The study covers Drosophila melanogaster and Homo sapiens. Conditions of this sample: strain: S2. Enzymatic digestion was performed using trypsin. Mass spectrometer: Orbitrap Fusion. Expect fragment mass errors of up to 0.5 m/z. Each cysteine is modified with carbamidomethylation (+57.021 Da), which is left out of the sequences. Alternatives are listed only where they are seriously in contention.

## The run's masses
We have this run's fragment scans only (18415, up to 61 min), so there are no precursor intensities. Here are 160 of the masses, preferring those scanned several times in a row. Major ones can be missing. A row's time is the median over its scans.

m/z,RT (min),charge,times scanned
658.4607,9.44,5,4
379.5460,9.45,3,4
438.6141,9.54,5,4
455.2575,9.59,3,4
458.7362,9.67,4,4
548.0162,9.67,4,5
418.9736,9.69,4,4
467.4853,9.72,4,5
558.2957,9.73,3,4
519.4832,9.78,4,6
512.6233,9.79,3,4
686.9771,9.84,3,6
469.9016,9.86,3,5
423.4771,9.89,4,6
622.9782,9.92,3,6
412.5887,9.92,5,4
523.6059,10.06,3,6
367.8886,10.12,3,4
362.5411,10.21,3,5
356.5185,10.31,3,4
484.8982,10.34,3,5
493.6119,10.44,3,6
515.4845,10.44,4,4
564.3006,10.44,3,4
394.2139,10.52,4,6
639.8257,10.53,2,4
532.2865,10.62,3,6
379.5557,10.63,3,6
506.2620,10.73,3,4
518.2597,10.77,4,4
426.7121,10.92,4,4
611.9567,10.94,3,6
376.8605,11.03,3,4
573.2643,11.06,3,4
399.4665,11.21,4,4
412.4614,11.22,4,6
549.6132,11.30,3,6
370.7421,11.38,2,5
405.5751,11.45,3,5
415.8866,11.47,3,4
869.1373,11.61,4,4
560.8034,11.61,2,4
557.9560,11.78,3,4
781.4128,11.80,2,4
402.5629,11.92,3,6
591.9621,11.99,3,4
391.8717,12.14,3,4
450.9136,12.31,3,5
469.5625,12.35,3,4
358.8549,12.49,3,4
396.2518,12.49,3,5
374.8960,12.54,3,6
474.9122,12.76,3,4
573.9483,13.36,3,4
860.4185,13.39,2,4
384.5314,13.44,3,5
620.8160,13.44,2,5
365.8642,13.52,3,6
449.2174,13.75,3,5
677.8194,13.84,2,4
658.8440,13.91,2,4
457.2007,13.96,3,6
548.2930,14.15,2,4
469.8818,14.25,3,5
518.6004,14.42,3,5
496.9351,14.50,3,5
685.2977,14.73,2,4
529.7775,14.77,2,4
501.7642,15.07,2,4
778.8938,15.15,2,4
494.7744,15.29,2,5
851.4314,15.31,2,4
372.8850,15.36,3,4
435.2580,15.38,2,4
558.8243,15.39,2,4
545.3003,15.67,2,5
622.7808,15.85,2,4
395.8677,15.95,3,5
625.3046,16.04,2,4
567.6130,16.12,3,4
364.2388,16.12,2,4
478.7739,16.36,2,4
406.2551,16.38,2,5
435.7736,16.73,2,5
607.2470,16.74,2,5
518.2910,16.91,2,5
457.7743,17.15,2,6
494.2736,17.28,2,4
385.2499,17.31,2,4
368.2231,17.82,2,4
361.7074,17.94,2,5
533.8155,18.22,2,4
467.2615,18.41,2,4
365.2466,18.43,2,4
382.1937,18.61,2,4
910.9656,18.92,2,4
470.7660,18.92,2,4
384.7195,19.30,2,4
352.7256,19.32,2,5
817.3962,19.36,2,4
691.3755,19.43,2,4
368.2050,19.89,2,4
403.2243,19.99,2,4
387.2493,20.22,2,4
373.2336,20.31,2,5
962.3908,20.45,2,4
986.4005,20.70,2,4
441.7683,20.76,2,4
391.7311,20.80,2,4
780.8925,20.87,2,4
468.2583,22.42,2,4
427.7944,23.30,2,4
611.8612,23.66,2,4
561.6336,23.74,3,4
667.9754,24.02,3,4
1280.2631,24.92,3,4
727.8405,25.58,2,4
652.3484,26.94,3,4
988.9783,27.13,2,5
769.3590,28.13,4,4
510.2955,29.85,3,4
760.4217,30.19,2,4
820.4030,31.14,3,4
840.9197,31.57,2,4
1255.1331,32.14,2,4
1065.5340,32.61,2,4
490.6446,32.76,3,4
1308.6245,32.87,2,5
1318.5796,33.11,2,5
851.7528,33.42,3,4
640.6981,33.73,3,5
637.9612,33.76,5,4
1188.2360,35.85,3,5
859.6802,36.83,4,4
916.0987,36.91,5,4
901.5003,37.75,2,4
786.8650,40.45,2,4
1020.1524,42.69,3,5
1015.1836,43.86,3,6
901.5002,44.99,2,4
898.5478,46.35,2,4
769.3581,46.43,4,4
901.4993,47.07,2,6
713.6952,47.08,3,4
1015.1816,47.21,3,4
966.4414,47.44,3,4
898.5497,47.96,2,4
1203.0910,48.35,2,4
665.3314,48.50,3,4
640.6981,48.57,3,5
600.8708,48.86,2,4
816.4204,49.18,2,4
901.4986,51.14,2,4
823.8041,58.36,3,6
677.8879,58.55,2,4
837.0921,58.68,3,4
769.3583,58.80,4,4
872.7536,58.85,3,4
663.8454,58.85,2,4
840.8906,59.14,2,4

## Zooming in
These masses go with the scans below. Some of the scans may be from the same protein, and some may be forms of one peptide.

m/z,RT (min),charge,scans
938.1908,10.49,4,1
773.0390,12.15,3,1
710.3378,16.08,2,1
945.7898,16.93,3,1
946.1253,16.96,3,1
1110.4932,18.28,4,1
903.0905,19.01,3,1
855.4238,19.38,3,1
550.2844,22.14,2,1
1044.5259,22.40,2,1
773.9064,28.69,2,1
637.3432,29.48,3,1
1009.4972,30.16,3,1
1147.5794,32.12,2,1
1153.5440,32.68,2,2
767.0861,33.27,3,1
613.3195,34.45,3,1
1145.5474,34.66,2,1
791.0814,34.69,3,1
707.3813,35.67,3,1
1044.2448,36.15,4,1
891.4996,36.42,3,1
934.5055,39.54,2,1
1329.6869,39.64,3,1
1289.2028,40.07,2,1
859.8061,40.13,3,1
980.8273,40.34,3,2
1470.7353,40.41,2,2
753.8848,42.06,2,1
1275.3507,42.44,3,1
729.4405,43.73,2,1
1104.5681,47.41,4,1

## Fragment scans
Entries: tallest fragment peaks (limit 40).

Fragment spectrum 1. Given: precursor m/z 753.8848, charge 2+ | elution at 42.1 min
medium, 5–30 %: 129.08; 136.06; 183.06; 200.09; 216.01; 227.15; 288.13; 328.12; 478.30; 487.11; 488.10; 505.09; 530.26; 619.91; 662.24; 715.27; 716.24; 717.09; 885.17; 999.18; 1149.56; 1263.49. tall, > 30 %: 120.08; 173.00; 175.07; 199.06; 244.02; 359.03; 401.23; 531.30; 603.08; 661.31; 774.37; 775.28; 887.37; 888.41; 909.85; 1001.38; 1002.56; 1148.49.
Fragment matches:
175.07: y1 +R
288.13: y2 +L
401.23: y3 +L
530.26: y4 +E
661.31: y5 +M
774.37: y6 +L
887.37: y7 +L
1001.38: y8 +N
1148.49: y9 +F
1263.49: y10 +D
173.00: b2 +DG
244.02: b3 +A
359.03: b4 +D
488.10: b5-H2O
715.27: b7-H2O
716.24: b7-NH3
216.01: a3
120.08: imm. F
662.24: y5 M+1
775.28: y6 M+1
888.41: y7 M+1
1002.56: y8 M+1
1149.56: y9 M+1
Interpretation: DGADFNLLMELLR (99%)
From: Nuclear hormone receptor FTZ-F1 beta (Hr39, Q05192)

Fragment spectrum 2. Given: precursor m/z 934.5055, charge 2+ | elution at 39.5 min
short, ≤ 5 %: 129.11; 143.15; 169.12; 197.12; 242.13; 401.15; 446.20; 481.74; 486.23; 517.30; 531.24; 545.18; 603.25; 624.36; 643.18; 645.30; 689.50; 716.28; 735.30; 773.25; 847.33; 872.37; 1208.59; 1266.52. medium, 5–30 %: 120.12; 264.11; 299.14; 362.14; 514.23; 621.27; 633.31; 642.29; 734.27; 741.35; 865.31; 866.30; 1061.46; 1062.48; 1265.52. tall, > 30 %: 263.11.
Fragment matches:
263.11: b2 +VY
362.14: b3 +V
129.11: y1-H2O
1061.46: y10-H2O
Interpretation: VYVVRATDLHPADINGK (45%); QILGFTQRLHAAEVER (5%); something else (50%)
The fragments do not clearly separate these candidates.
From: Otoferlin (OTOF, Q9HC10, Homo sapiens), if the peptide is right

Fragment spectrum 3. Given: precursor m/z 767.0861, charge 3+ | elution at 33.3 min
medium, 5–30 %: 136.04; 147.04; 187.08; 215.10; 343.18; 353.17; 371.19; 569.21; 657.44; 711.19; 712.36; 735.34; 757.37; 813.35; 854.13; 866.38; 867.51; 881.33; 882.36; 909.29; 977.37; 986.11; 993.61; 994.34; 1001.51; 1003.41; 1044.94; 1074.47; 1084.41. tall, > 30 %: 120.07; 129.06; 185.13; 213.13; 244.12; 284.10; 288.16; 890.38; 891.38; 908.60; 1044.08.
Fragment matches:
288.16: y2 +IR
890.38: y8
1003.41: y9 +I
1074.47: y10 +A
908.60: y17^2
993.61: y19^2 +GI
1044.08: y20^2 +T
213.13: b2 +VI
371.19: b4 +TG
353.17: b4-H2O
185.13: a2
343.18: a4
120.07: imm. F
136.04: imm. Y
891.38: y8 M+1
Interpretation: VITGITFDALGHAIPGGLYDIR (90%)
From: DNA-directed RNA polymerase I subunit RPA1 (RpI1, P91875)

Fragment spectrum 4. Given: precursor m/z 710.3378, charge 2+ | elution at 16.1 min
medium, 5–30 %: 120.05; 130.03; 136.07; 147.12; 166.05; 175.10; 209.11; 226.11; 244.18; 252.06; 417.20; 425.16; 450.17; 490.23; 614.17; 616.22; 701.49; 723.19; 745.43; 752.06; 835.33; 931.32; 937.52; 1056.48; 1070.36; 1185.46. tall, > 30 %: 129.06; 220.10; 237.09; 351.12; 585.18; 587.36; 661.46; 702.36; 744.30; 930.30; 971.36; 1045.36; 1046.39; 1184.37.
Fragment matches:
175.10: y1 +R
417.20: y3 +IE
616.22: y5 +AQ
744.30: y6 +Q
930.30: y7 +W
1045.36: y8 +D
587.36: y9^2 +K
490.23: b4
701.49: p-H2O^2
745.43: y6 M+1
931.32: y7 M+1
Interpretation: MDKDWQAQIER (99%)
From: GTP-binding nuclear protein Ran (Ran, Q9VZ23)

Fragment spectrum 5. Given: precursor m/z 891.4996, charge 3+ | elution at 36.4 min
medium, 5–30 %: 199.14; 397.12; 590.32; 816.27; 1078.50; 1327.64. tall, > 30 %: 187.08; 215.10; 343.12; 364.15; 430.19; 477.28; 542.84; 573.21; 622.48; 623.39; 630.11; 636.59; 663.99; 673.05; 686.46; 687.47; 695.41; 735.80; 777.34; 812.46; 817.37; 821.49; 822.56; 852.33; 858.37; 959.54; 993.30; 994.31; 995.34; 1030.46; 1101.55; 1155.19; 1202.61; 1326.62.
Fragment matches:
430.19: y4
858.37: y8
959.54: y9 +T
1030.46: y10 +A
1101.55: y11 +A
1202.61: y12 +T
1155.19: y22^2
816.27: y23^3 +H
364.15: b3 +IIH
477.28: b4 +L
590.32: b5 +L
542.84: b9^2
686.46: b12^2 +MGV
735.80: b13^2 +V
199.14: a2
Interpretation: IIHLLNDQHMGVVTAATSLIDALVK (99%)
From: AP-2 complex subunit alpha (AP-2alpha, P91926)

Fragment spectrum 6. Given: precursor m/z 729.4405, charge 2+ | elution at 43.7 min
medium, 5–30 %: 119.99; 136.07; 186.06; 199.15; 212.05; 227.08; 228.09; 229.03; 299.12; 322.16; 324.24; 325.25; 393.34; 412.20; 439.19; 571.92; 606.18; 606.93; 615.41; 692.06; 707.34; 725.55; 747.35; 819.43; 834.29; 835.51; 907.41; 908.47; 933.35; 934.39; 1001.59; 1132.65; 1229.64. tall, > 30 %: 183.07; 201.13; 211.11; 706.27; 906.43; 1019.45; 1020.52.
Fragment matches:
322.16: y2 +FR
706.27: y6
819.43: y7 +L
906.43: y8 +S
1019.45: y9 +L
1132.65: y10 +L
1229.64: y11 +P
615.41: y11^2
229.03: b2 +DI
439.19: b4 +PL
1001.59: y9-H2O
211.11: b2-H2O
201.13: a2
119.99: imm. F
707.34: y6 M+1
907.41: y8 M+1
1020.52: y9 M+1
Interpretation: DIPLLSLGTILFR (99%)
From: LD19190p (Dmel\CG11436, Q9W4J6)

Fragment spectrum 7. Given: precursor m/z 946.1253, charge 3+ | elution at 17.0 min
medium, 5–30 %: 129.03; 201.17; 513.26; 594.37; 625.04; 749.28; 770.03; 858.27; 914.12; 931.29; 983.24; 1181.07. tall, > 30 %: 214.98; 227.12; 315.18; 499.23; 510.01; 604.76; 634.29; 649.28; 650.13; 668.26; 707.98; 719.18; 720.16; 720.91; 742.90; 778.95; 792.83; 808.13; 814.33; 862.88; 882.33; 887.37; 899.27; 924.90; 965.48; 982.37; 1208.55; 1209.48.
Fragment matches:
315.18: y3 +PAK
513.26: y5 +PT
982.37: y9
1208.55: y11 +PE
604.76: y11^2
707.98: b12^2
778.95: b14^2 +AA
814.33: b15^2 +A
862.88: b16^2 +P
201.17: y2-NH3
770.03: b14-H2O^2
129.03: y1-H2O or b2^2
983.24: y9 M+1
1209.48: y11 M+1
Interpretation: KQKDEEVEAVEEAAAPEPEDQPTPAK at M+1 (90%)
From: Nucleolar protein 58 (nop5, Q9VM69)

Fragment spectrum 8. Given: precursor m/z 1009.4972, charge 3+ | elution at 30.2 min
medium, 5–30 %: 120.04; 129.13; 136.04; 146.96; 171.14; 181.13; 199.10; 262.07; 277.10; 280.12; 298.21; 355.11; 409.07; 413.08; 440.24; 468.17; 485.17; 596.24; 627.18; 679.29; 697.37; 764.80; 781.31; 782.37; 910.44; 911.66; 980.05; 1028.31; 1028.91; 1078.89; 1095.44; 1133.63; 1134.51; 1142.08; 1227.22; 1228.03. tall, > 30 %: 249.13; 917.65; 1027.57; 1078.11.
Fragment matches:
146.96: y1 +K
262.07: y2 +D
409.07: y3 +F
781.31: y6 +PFK
910.44: y7 +E
1095.44: y9 +GQ
1027.57: y18^2
1078.11: y19^2 +T
1142.08: y20^2 +Q
1227.22: y22^2 +GL
917.65: y25^3 +PTV
277.10: b2 +LY
129.13: y1-H2O
249.13: a2
120.04: imm. F
136.04: imm. Y
782.37: y6 M+1
Interpretation: LYPTVGLQTPGEEVDANFGQEPFKFDK (90%)
From: Ran-binding proteins 9/10 homolog (RanBPM, Q4Z8K6)

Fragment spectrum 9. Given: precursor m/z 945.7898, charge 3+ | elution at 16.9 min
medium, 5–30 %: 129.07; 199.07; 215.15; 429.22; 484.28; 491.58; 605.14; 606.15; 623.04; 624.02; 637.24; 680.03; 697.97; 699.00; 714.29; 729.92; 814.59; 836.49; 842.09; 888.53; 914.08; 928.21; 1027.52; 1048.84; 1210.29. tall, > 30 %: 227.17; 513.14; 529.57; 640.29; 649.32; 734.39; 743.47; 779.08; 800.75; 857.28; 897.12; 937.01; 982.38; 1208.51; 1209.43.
Fragment matches:
513.14: y5
982.38: y9
491.58: y9^2
1208.51: y11 +PE
605.14: y11^2
640.29: y12^2 +A
857.28: b7
429.22: b7^2
529.57: b9^2 +EA
743.47: b13^2
779.08: b14^2 +A
814.59: b15^2 +A
897.12: b25^3
734.39: b13-H2O^2
129.07: b2^2 or y1-H2O
1209.43: y11 M+1
Interpretation: KQKDEEVEAVEEAAAPEPEDQPTPAK (90%)
From: Nucleolar protein 58 (nop5, Q9VM69)

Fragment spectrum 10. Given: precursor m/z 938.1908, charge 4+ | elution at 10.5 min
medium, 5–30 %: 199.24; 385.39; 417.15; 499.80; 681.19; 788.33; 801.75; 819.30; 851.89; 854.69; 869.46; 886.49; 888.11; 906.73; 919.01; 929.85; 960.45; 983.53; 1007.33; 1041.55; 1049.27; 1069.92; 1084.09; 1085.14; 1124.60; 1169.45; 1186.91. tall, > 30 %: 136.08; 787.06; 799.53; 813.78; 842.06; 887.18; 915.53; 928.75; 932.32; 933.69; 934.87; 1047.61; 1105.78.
Fragment matches:
417.15: y3 +QNR
787.06: y6 +NQQ
1007.33: y8 +GY
788.33: y19^3
960.45: b15^2
1105.78: b17^2 +QY
1169.45: b18^2 +Q
842.06: b20^3 +QG
932.32: y7-H2O
933.69: p-H2O^4
136.08: imm. Y
Interpretation: LLQQQHQQQQQQQHHQYQQGYGGYNQQQNR (90%)
From: La-related protein 1 (larp, Q9VAW5)

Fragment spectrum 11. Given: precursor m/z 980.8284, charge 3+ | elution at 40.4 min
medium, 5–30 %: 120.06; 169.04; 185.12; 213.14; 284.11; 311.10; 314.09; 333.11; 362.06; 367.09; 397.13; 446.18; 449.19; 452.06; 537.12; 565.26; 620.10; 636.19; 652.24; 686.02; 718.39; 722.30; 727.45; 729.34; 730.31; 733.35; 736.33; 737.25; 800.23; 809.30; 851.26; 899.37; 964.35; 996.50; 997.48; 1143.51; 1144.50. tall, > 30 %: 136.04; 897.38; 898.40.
Fragment matches:
333.11: y3 +SVK
446.18: y4 +L
729.34: y6 +PW
800.23: y7 +A
897.38: y8 +P
449.19: y8^2
996.50: y9 +V
1143.51: y10 +F
213.14: b2 +IV
314.09: b3 +T
851.26: b8
964.35: b9 +L
686.02: b12^2 +QDY
1144.50: y19-H2O^2
367.09: b4-H2O
718.39: b7-H2O
727.45: b13-H2O^2
185.12: a2
120.06: imm. F
136.04: imm. Y
730.31: y6 M+1
898.40: y8 M+1
997.48: y9 M+1
Interpretation: IVTASYTDLQDYTYYFVPAPWLSVK (99%)
From: AP-2 complex subunit alpha (AP-2alpha, P91926)

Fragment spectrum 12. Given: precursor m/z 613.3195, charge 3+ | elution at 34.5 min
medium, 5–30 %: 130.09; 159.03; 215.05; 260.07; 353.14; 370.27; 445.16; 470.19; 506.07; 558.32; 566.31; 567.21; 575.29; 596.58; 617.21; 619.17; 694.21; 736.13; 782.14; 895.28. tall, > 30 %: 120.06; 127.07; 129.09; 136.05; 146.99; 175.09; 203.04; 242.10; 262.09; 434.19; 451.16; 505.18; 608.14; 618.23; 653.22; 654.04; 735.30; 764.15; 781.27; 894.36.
Fragment matches:
175.09: y1 +R
262.09: y2 +S
434.19: y4 +GD
505.18: y5 +A
618.23: y6 +I
129.09: a2
575.29: a6
120.06: imm. F
136.05: imm. Y
506.07: y5 M+1
619.17: y6 M+1
Interpretation: VGGYILGEFGNLIAGDSR (90%)
From: AP-2 complex subunit alpha (AP-2alpha, P91926)

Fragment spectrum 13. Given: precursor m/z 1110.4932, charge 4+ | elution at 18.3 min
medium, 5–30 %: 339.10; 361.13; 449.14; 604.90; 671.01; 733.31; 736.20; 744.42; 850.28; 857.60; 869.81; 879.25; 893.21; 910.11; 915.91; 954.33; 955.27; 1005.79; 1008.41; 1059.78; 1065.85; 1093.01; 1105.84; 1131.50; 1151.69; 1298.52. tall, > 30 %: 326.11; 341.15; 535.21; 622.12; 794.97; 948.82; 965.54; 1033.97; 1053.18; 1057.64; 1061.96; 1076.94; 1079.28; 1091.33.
Fragment matches: no ion series assigned
Interpretation: unassigned

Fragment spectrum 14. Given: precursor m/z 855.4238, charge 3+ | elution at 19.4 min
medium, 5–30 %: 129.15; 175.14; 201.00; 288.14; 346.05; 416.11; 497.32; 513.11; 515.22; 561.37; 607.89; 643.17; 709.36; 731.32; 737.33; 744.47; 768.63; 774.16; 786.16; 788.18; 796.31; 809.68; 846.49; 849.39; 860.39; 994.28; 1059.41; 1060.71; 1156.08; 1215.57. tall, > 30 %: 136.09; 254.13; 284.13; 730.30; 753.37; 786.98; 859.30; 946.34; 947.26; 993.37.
Fragment matches:
175.14: y1 +R
288.14: y2 +I
416.11: y3 +Q
515.22: y4 +V
643.17: y5 +Q
730.30: y6 +S
859.30: y7 +E
946.34: y8 +S
1059.41: y9 +L
786.16: y14^2
1156.08: y21^2
254.13: b2 +PR
993.37: b9
497.32: b9^2
753.37: b14^2
809.68: b15^2 +L
849.39: p-H2O^3
731.32: y6 M+1
860.39: y7 M+1
947.26: y8 M+1
994.28: b9 M+1
Interpretation: PRPPICGTNPEGNDLSESQVQIR (99%)
From: DNA-directed RNA polymerase I subunit RPA1 (RpI1, P91875)

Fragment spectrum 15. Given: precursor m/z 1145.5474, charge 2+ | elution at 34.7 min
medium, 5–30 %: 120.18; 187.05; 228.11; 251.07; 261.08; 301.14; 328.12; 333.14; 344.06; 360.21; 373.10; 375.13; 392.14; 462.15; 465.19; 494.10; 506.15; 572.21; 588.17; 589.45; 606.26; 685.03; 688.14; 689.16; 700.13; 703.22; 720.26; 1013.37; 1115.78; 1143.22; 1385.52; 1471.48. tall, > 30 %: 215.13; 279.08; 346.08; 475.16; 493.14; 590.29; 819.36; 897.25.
Fragment matches:
333.14: y3 +SVK
462.15: y4 +E
590.29: y5 +Q
897.25: y7 +CF
1471.48: y12
215.13: b2 +TL
346.08: b3 +M
493.14: b4 +F
606.26: b5 +I
720.26: b6 +N
819.36: b7 +V
228.11: y2-H2O
572.21: y5-H2O
328.12: b3-H2O
475.16: b4-H2O
588.17: b5-H2O
703.22: b6-NH3
187.05: a2
465.19: a4
120.18: imm. F
494.10: b4 M+1
Interpretation: TLMFINVSPFQDCFQESVK (99%)
From: Protein claret segregational (ncd, P20480)

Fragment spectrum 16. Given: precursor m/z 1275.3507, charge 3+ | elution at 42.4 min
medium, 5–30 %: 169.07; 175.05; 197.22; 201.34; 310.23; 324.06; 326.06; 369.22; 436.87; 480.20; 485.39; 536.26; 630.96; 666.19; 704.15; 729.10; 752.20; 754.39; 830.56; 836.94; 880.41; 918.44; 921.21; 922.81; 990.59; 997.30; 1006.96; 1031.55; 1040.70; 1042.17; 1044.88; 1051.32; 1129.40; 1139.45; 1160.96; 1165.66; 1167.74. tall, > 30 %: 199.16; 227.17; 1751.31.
Fragment matches:
175.05: y1 +R
369.22: y3 +PP
666.19: y6 +PVT
880.41: y8 +TL
922.81: y16^2
754.39: y20^3
830.56: y22^3 +TQ
227.17: b2 +LL
326.06: b3 +V
990.59: b19^2
199.16: a2
1044.88: y18^2 or y28^3
Interpretation: LLVPVLGLSNTDLTQGDRSPVDLFFMDTLPVTPPR (90%)
From: DNA-directed RNA polymerase I subunit RPA1 (RpI1, P91875)

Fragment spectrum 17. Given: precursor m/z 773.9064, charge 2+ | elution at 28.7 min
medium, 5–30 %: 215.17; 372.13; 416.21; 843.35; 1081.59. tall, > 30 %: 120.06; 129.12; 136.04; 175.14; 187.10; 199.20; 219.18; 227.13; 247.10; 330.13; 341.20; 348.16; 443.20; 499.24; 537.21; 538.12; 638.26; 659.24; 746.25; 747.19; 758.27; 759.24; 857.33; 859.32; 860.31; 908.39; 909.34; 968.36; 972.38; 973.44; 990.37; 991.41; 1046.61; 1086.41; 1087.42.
Fragment matches:
175.14: y1 +R
499.24: y4 +PLN
659.24: y5 +C
758.27: y6 +V
857.33: y7 +V
972.38: y8 +D
1086.41: y9 +N
247.10: b2 +VF
348.16: b3 +T
330.13: b3-H2O
443.20: b4-H2O
219.18: a2
120.06: imm. F
759.24: y6 M+1
973.44: y8 M+1
1087.42: y9 M+1
Interpretation: VFTINDVVCPLNR (99%)
From: Isoform 62.3 of Modifier of mdg4 (mod(mdg4), Q86B87-4) (or a close relative)

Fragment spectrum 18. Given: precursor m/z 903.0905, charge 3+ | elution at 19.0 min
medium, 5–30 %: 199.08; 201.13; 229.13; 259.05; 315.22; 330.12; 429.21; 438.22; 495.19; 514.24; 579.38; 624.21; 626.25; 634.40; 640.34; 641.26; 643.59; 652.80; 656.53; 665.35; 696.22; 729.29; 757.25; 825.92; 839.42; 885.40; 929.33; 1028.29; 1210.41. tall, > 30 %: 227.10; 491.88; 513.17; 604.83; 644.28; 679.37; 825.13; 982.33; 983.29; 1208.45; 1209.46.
Compared with scan 9, the neutral mass is about 128.10 Da lighter. Shared peaks include that scan's y5, y9, y9^2, y11, y11^2 and y12^2. Shifted by that mass, divided by the ion's charge: that scan's b7 to 729.29 (b6 here), b13^2 to 679.37 (b12^2 here).
Fragment matches:
315.22: y3 +PAK
513.17: y5 +PT
641.26: y6 +Q
885.40: y8 +ED
982.33: y9 +P
491.88: y9^2
1208.45: y11 +PE
604.83: y11^2
640.34: y12^2 +A
729.29: b6
929.33: b8 +EA
1028.29: b9 +V
579.38: b10^2 +E
644.28: b11^2 +E
679.37: b12^2 +A
201.13: y2-NH3
495.19: y5-H2O
624.21: y6-NH3
229.13: a2
983.29: y9 M+1
1209.46: y11 M+1
Interpretation: QKDEEVEAVEEAAAPEPEDQPTPAK (99%)
From: Nucleolar protein 58 (nop5, Q9VM69)

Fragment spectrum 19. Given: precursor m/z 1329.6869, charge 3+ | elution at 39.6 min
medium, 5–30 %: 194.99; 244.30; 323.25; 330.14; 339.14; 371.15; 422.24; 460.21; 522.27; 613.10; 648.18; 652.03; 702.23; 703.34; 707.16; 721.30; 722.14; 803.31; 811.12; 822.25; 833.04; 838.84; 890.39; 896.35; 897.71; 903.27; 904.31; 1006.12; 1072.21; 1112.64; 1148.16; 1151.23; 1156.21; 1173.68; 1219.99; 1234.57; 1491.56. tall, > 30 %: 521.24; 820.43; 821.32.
Fragment matches:
702.23: y6
803.31: y7 +T
890.39: y8 +S
1491.56: y14
721.30: b7
820.43: b8 +V
703.34: b7-H2O
821.32: b8 M+1
Interpretation: SVLPPQVVPPPPPFEEDLDETLVGDTTLNSTLNNTLK (60%); something else (40%)
From: La-related protein 1 (larp, Q9VAW5), if the peptide is right

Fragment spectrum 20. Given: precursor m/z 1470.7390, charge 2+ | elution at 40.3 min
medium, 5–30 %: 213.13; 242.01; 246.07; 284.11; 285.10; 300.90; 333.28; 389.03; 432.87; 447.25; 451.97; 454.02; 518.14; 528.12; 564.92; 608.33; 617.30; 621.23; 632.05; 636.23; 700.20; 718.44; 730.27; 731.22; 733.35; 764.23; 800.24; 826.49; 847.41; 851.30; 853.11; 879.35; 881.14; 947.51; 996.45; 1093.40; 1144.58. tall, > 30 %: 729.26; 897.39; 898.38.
The same neutral mass as scan 11, in a different charge state and at about the same time. The peaks in common include scan 11's b2, b8, y3, y6, y7, y8 and y9.
Fragment matches:
246.07: y2 +VK
333.28: y3 +S
729.26: y6 +PWL
800.24: y7 +A
897.39: y8 +P
996.45: y9 +V
213.13: b2 +IV
851.30: b8
879.35: y8-H2O
1144.58: y19-H2O^2
454.02: b5-H2O
617.30: b6-H2O
730.27: y6 M+1
898.38: y8 M+1
Interpretation: IVTASYTDLQDYTYYFVPAPWLSVK (90%)
From: AP-2 complex subunit alpha (AP-2alpha, P91926)

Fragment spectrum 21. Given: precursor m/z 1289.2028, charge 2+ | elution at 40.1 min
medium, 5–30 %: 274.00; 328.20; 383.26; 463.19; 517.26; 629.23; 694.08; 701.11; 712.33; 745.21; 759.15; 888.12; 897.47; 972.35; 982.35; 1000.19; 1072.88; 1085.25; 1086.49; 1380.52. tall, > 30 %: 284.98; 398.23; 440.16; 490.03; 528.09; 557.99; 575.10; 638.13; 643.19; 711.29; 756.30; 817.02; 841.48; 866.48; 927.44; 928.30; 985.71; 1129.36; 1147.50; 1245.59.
Fragment matches:
274.00: y2 +VR
711.29: y6
927.44: y8 +SE
1129.36: y10 +SD
1147.50: y20^2
284.98: b3 +NAV
398.23: b4 +L
745.21: b7 +FEA
972.35: b9 +IN
982.35: b18^2
528.09: b5-NH3
517.26: a5
712.33: y6 M+1
Interpretation: NAVLFEAINLIIHSDSEPNLLVR (90%)
From: AP-2 complex subunit alpha (AP-2alpha, P91926)

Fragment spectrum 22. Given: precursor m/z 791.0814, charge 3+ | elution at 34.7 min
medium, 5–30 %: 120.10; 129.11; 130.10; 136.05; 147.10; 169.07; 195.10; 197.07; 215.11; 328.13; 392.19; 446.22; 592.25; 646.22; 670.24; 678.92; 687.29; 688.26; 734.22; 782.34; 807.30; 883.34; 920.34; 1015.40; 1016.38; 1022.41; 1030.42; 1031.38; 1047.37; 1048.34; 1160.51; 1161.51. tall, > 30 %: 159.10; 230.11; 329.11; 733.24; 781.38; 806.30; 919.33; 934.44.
Fragment matches:
147.10: y1 +K
446.22: y4 +DAL
646.22: y6 +AE
733.24: y7 +S
919.33: y8 +W
1047.37: y9 +Q
1160.51: y10 +L
678.92: y12^2 +PV
1022.41: y18^2
230.11: b2 +TQ
329.11: b3 +V
1015.40: b9
1030.42: y9-NH3
883.34: b8-H2O
670.24: y12-NH3^2 or y12-H2O^2
120.10: imm. F
159.10: imm. W
734.22: y7 M+1
920.34: y8 M+1
1016.38: b9 M+1
1031.38: y9-NH3 M+1
1048.34: y9 M+1
1161.51: y10 M+1
Interpretation: TQVPLTNFNPVLQWSAEDALK (99%)
From: AP-2 complex subunit alpha (AP-2alpha, P91926)

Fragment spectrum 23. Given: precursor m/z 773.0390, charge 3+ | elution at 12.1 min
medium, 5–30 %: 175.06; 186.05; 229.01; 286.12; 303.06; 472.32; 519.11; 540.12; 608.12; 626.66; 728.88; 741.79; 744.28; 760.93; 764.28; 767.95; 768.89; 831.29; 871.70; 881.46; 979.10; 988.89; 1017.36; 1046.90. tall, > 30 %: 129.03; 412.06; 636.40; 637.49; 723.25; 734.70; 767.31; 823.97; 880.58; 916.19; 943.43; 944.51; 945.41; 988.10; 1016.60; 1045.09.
Fragment matches:
175.06: y1 +R
303.06: y2 +K
519.11: y4 +SE
472.32: y8^2
723.25: y14^2
823.97: y16^2 +SD
880.58: y17^2 +L
916.19: y18^2 +A
944.51: y19^2 +G
988.10: y20^2 +S
1016.60: y21^2 +G
1045.09: y22^2 +G
229.01: b4
286.12: b5 +G
979.10: y20-H2O^2
412.06: b7-H2O
540.12: b9-H2O
943.43: y8 or b23^2
767.31: p-H2O^3
Interpretation: GGGGGGSGALSDGDGSGKPLVDSEKR (99%)
From: Activator protein 4 (crp, Q9V406)

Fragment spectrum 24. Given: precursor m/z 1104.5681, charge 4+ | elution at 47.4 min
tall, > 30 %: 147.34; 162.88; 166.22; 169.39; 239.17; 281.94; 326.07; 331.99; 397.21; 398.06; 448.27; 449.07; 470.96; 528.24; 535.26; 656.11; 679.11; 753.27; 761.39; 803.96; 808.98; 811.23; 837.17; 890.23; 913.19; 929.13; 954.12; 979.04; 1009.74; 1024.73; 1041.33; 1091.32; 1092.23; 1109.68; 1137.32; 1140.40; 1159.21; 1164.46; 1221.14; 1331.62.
Fragment matches: no ion series assigned
Interpretation: none found

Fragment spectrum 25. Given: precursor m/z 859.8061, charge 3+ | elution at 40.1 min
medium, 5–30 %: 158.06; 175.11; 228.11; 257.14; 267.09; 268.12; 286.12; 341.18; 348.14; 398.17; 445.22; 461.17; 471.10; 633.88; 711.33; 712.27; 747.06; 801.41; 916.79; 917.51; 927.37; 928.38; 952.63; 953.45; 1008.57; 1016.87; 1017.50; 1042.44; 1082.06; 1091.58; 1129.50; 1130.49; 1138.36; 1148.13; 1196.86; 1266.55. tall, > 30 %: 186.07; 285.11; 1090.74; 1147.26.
The same neutral mass as scan 21, at another charge and at about the same time. Shared peaks include scan 21's b3, b4, y6, y8, y10 and y20^2.
Fragment matches:
175.11: y1 +R
711.33: y6
927.37: y8 +SE
1042.44: y9 +D
1129.50: y10 +S
1266.55: y11 +H
633.88: y11^2
747.06: y13^2 +II
917.51: y16^2 +INL
952.63: y17^2 +A
1017.50: y18^2 +E
1090.74: y19^2 +F
1147.26: y20^2 +L
1196.86: y21^2 +V
186.07: b2 +NA
285.11: b3 +V
398.17: b4 +L
267.09: b3-H2O
268.12: b3-NH3
158.06: a2 or y1-NH3
257.14: a3 or y2-NH3
712.27: y6 M+1
928.38: y8 M+1
1130.49: y10 M+1
Interpretation: NAVLFEAINLIIHSDSEPNLLVR (99%)
From: AP-2 complex subunit alpha (AP-2alpha, P91926)

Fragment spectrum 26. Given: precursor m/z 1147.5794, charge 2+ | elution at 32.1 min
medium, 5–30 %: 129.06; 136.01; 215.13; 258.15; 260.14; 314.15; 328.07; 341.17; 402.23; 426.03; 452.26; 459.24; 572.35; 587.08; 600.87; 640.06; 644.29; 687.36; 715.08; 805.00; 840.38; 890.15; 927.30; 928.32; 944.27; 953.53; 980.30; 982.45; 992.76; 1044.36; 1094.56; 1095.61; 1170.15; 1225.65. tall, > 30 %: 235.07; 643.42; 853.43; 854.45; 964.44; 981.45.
Fragment matches:
260.14: y2 +IK
402.23: y4 +AA
643.42: y6 +LQ
853.43: y8 +PI
981.45: y9 +Q
1094.56: y10 +L
1225.65: y11 +M
235.07: b2 +AY
840.38: b8
927.30: b9 +S
129.06: y1-H2O
314.15: y3-NH3
964.44: y9-NH3
980.30: b10-H2O
136.01: imm. Y
644.29: y6 M+1
854.45: y8 M+1
982.45: y9 M+1
Interpretation: AYAEGCTSSAAMLQPILQAAIK (90%)
From: Activator protein 4 (crp, Q9V406)

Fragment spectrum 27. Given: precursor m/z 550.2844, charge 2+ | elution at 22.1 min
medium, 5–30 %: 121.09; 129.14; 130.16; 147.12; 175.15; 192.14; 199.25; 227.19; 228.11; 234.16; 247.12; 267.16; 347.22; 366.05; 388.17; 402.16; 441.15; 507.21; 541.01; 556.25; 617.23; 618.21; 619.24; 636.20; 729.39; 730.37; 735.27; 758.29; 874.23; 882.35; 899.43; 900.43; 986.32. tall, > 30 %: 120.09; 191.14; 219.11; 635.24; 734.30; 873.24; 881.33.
Fragment matches:
147.12: y1 +K
234.16: y2 +S
347.22: y3 +L
507.21: y4 +C
635.24: y5 +Q
734.30: y6 +V
881.33: y7 +F
441.15: y7^2
219.11: b2 +AF
366.05: b3 +F
129.14: y1-H2O
617.23: y5-H2O
618.21: y5-NH3
191.14: a2
541.01: p-H2O^2
120.09: imm. F
619.24: y5-NH3 M+1
636.20: y5 M+1
882.35: y7 M+1
Interpretation: AFFVQCLSK (99%)
From: Forkhead box K, isoform N (FoxK, M9PF47)

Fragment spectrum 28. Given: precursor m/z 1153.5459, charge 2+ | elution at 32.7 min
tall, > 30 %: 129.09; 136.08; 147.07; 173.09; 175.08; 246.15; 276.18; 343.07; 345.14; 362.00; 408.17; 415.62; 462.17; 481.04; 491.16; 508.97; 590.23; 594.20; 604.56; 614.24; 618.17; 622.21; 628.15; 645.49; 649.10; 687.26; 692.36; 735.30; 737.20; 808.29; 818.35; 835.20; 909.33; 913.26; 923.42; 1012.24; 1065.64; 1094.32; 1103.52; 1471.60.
Relative to scan 15, this peptide measures about 16.00 Da heavier. Recurring here: scan 15's y4, y5 and y12. Shifted by that mass: that scan's b3 to 362.00, b4 to 508.97, b5 to 622.21, b7 to 835.20.
Fragment matches:
147.07: y1 +K
246.15: y2 +V
462.17: y4 +ES
590.23: y5 +Q
737.20: y6 +F
1012.24: y8 +DC
1471.60: y12
362.00: b3 +TLM[Oxidation]
508.97: b4 +F
622.21: b5 +I
835.20: b7 +NV
491.16: b4-H2O
594.20: a5
Interpretation: TLM[Oxidation]FINVSPFQDCFQESVK (99%)
From: Protein claret segregational (ncd, P20480)

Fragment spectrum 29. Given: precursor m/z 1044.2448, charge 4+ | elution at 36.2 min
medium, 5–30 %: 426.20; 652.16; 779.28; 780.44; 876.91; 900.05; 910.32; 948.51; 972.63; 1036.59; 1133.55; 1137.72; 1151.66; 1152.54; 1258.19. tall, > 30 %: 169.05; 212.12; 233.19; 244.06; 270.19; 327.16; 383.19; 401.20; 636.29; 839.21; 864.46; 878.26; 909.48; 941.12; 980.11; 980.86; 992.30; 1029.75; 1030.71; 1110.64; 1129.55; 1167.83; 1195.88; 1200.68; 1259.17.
Fragment matches:
636.29: y5
779.28: y13^2
864.46: y15^2 +GI
900.05: y16^2 +A
980.11: y17^2 +C
1029.75: y18^2 +V
1152.54: y20^2 +NM
1258.19: y22^2 +PD
839.21: y22^3
909.48: y24^3 +PN
878.26: b8
401.20: y3-H2O
Interpretation: LMGFGMQLLDQVDPNPDNMVCAGIIHTQSQQVGCLMR (90%)
From: AP-2 complex subunit alpha (AP-2alpha, P91926)

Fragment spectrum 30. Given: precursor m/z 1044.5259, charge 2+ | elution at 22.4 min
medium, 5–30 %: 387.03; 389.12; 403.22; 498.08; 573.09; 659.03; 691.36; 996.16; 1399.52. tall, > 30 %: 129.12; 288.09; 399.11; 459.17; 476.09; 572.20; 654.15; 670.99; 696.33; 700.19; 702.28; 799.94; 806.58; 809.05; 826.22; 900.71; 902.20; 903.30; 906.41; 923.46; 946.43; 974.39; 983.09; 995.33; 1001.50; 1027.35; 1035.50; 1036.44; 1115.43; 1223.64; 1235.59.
Fragment matches:
702.28: y6
902.20: y8 +AE
1001.50: y9 +V
1115.43: y10 +N
1399.52: y12 +HF
700.19: y12^2
806.58: y14^2 +LV
900.71: y16^2 +TS
826.22: b8
691.36: y12-H2O^2
459.17: b5-H2O
572.20: b6-H2O
1035.50: p-H2O^2
903.30: y8 M+1
Interpretation: NSSTSLVHFNVAENNLVSR (90%)
From: Forkhead box K, isoform N (FoxK, M9PF47)

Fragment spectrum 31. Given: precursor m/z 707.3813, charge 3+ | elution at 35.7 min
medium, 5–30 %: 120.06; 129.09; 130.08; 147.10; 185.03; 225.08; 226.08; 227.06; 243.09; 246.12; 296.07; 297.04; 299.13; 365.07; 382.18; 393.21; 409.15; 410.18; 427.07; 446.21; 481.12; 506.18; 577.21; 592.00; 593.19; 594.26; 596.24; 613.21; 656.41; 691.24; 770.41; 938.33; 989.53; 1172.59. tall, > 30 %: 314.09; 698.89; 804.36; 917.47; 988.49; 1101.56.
Fragment matches:
147.10: y1 +K
246.12: y2 +V
770.41: y7
592.00: y11^2
698.89: y13^2 +NV
938.33: b8
129.09: y1-H2O
120.06: imm. F
Interpretation: TPESYFNVPESVALLNIVK (90%)
From: LD26007p (meso18E, Q9V3Z3)

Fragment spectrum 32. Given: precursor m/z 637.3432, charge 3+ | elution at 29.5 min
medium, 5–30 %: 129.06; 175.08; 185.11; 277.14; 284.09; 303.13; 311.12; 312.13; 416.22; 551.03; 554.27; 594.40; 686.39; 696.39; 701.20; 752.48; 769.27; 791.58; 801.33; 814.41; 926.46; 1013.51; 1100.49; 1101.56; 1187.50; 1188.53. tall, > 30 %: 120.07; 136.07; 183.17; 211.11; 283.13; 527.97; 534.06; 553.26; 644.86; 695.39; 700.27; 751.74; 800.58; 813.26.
Fragment matches:
175.08: y1 +R
303.13: y2 +Q
416.22: y3 +L
553.26: y4 +H
277.14: y4^2
700.27: y5 +F
813.26: y6 +L
926.46: y7 +I
1013.51: y8 +S
1100.49: y9 +S
551.03: y9^2
1187.50: y10 +S
594.40: y10^2
644.86: y11^2 +T
695.39: y12^2 +T
751.74: y13^2 +L
800.58: y14^2 +P
534.06: y14^3
311.12: b2 +YF
686.39: y12-H2O^2
791.58: y14-H2O^2
283.13: a2
120.07: imm. F
136.07: imm. Y
554.27: y4 M+1
701.20: y5 M+1
814.41: y6 M+1
1101.56: y9 M+1
1188.53: y10 M+1
Interpretation: YFPLTTSSSILFHLQR (99%)
From: Protein asunder (Asun, Q9VEX5)

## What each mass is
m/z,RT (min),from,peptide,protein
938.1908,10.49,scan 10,LLQQQHQQQQQQQHHQYQQGYGGYNQQQNR,larp
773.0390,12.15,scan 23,GGGGGGSGALSDGDGSGKPLVDSEKR,crp
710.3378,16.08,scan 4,MDKDWQAQIER,Ran
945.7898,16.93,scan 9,KQKDEEVEAVEEAAAPEPEDQPTPAK,nop5
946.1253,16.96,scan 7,KQKDEEVEAVEEAAAPEPEDQPTPAK at M+1,nop5
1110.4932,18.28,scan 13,unknown,-
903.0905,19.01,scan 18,QKDEEVEAVEEAAAPEPEDQPTPAK,nop5
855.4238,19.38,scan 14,PRPPICGTNPEGNDLSESQVQIR,RpI1
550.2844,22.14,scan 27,AFFVQCLSK,FoxK
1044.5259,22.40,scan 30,NSSTSLVHFNVAENNLVSR,FoxK
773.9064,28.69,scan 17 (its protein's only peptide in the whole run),VFTINDVVCPLNR,mod(mdg4) (or a close relative) (rests on one peptide)
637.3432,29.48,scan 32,YFPLTTSSSILFHLQR,Asun
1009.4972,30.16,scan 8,LYPTVGLQTPGEEVDANFGQEPFKFDK,RanBPM
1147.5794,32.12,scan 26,AYAEGCTSSAAMLQPILQAAIK,crp
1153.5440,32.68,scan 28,TLM[Oxidation]FINVSPFQDCFQESVK,ncd
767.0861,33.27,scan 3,VITGITFDALGHAIPGGLYDIR,RpI1
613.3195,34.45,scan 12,VGGYILGEFGNLIAGDSR,AP-2alpha
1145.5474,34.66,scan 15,TLMFINVSPFQDCFQESVK,ncd
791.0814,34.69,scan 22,TQVPLTNFNPVLQWSAEDALK,AP-2alpha
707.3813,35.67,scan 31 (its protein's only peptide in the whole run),TPESYFNVPESVALLNIVK,meso18E (rests on one peptide)
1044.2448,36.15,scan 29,LMGFGMQLLDQVDPNPDNMVCAGIIHTQSQQVGCLMR,AP-2alpha
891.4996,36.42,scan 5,IIHLLNDQHMGVVTAATSLIDALVK,AP-2alpha
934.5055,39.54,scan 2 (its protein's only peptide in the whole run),VYVVRATDLHPADINGK (only a guess),"OTOF, if the peptide is right (rests on one peptide)"
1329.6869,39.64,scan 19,SVLPPQVVPPPPPFEEDLDETLVGDTTLNSTLNNTLK (uncertain),"larp, if the peptide is right"
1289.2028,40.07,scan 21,NAVLFEAINLIIHSDSEPNLLVR,AP-2alpha
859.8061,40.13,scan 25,NAVLFEAINLIIHSDSEPNLLVR,AP-2alpha
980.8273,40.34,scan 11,IVTASYTDLQDYTYYFVPAPWLSVK,AP-2alpha
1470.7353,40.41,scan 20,IVTASYTDLQDYTYYFVPAPWLSVK,AP-2alpha
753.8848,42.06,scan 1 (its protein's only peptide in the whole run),DGADFNLLMELLR,Hr39 (rests on one peptide)
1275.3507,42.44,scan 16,LLVPVLGLSNTDLTQGDRSPVDLFFMDTLPVTPPR,RpI1
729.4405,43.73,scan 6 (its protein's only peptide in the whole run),DIPLLSLGTILFR,LD19190p (Q9W4J6) (rests on one peptide)
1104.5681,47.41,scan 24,unknown,-

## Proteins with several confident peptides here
- Scans 3, 14 and 16: 3 peptides of DNA-directed RNA polymerase I subunit RPA1 (RpI1, P91875). These scans cover residues 34-55, 272-306 and 698-720 of its 1642 residues.
- Scans 5, 11, 12, 20, 21, 22, 25 and 29: 6 peptides of AP-2 complex subunit alpha (AP-2alpha, P91926). These scans cover residues 191-215, 235-259, 307-329, 499-516, 747-767 and 871-907 of its 940 residues.
- Scans 7, 9 and 18: 2 peptides of Nucleolar protein 58 (nop5, Q9VM69). These scans cover residues 477-502 of its 511 residues.
- Scans 23 and 26: 2 peptides of Activator protein 4 (crp, Q9V406). These scans cover residues 70-95 and 395-416 of its 631 residues.
- Scans 27 and 30: 2 peptides of Forkhead box K, isoform N (FoxK, M9PF47). These scans cover residues 176-194 and 207-215 of its 760 residues.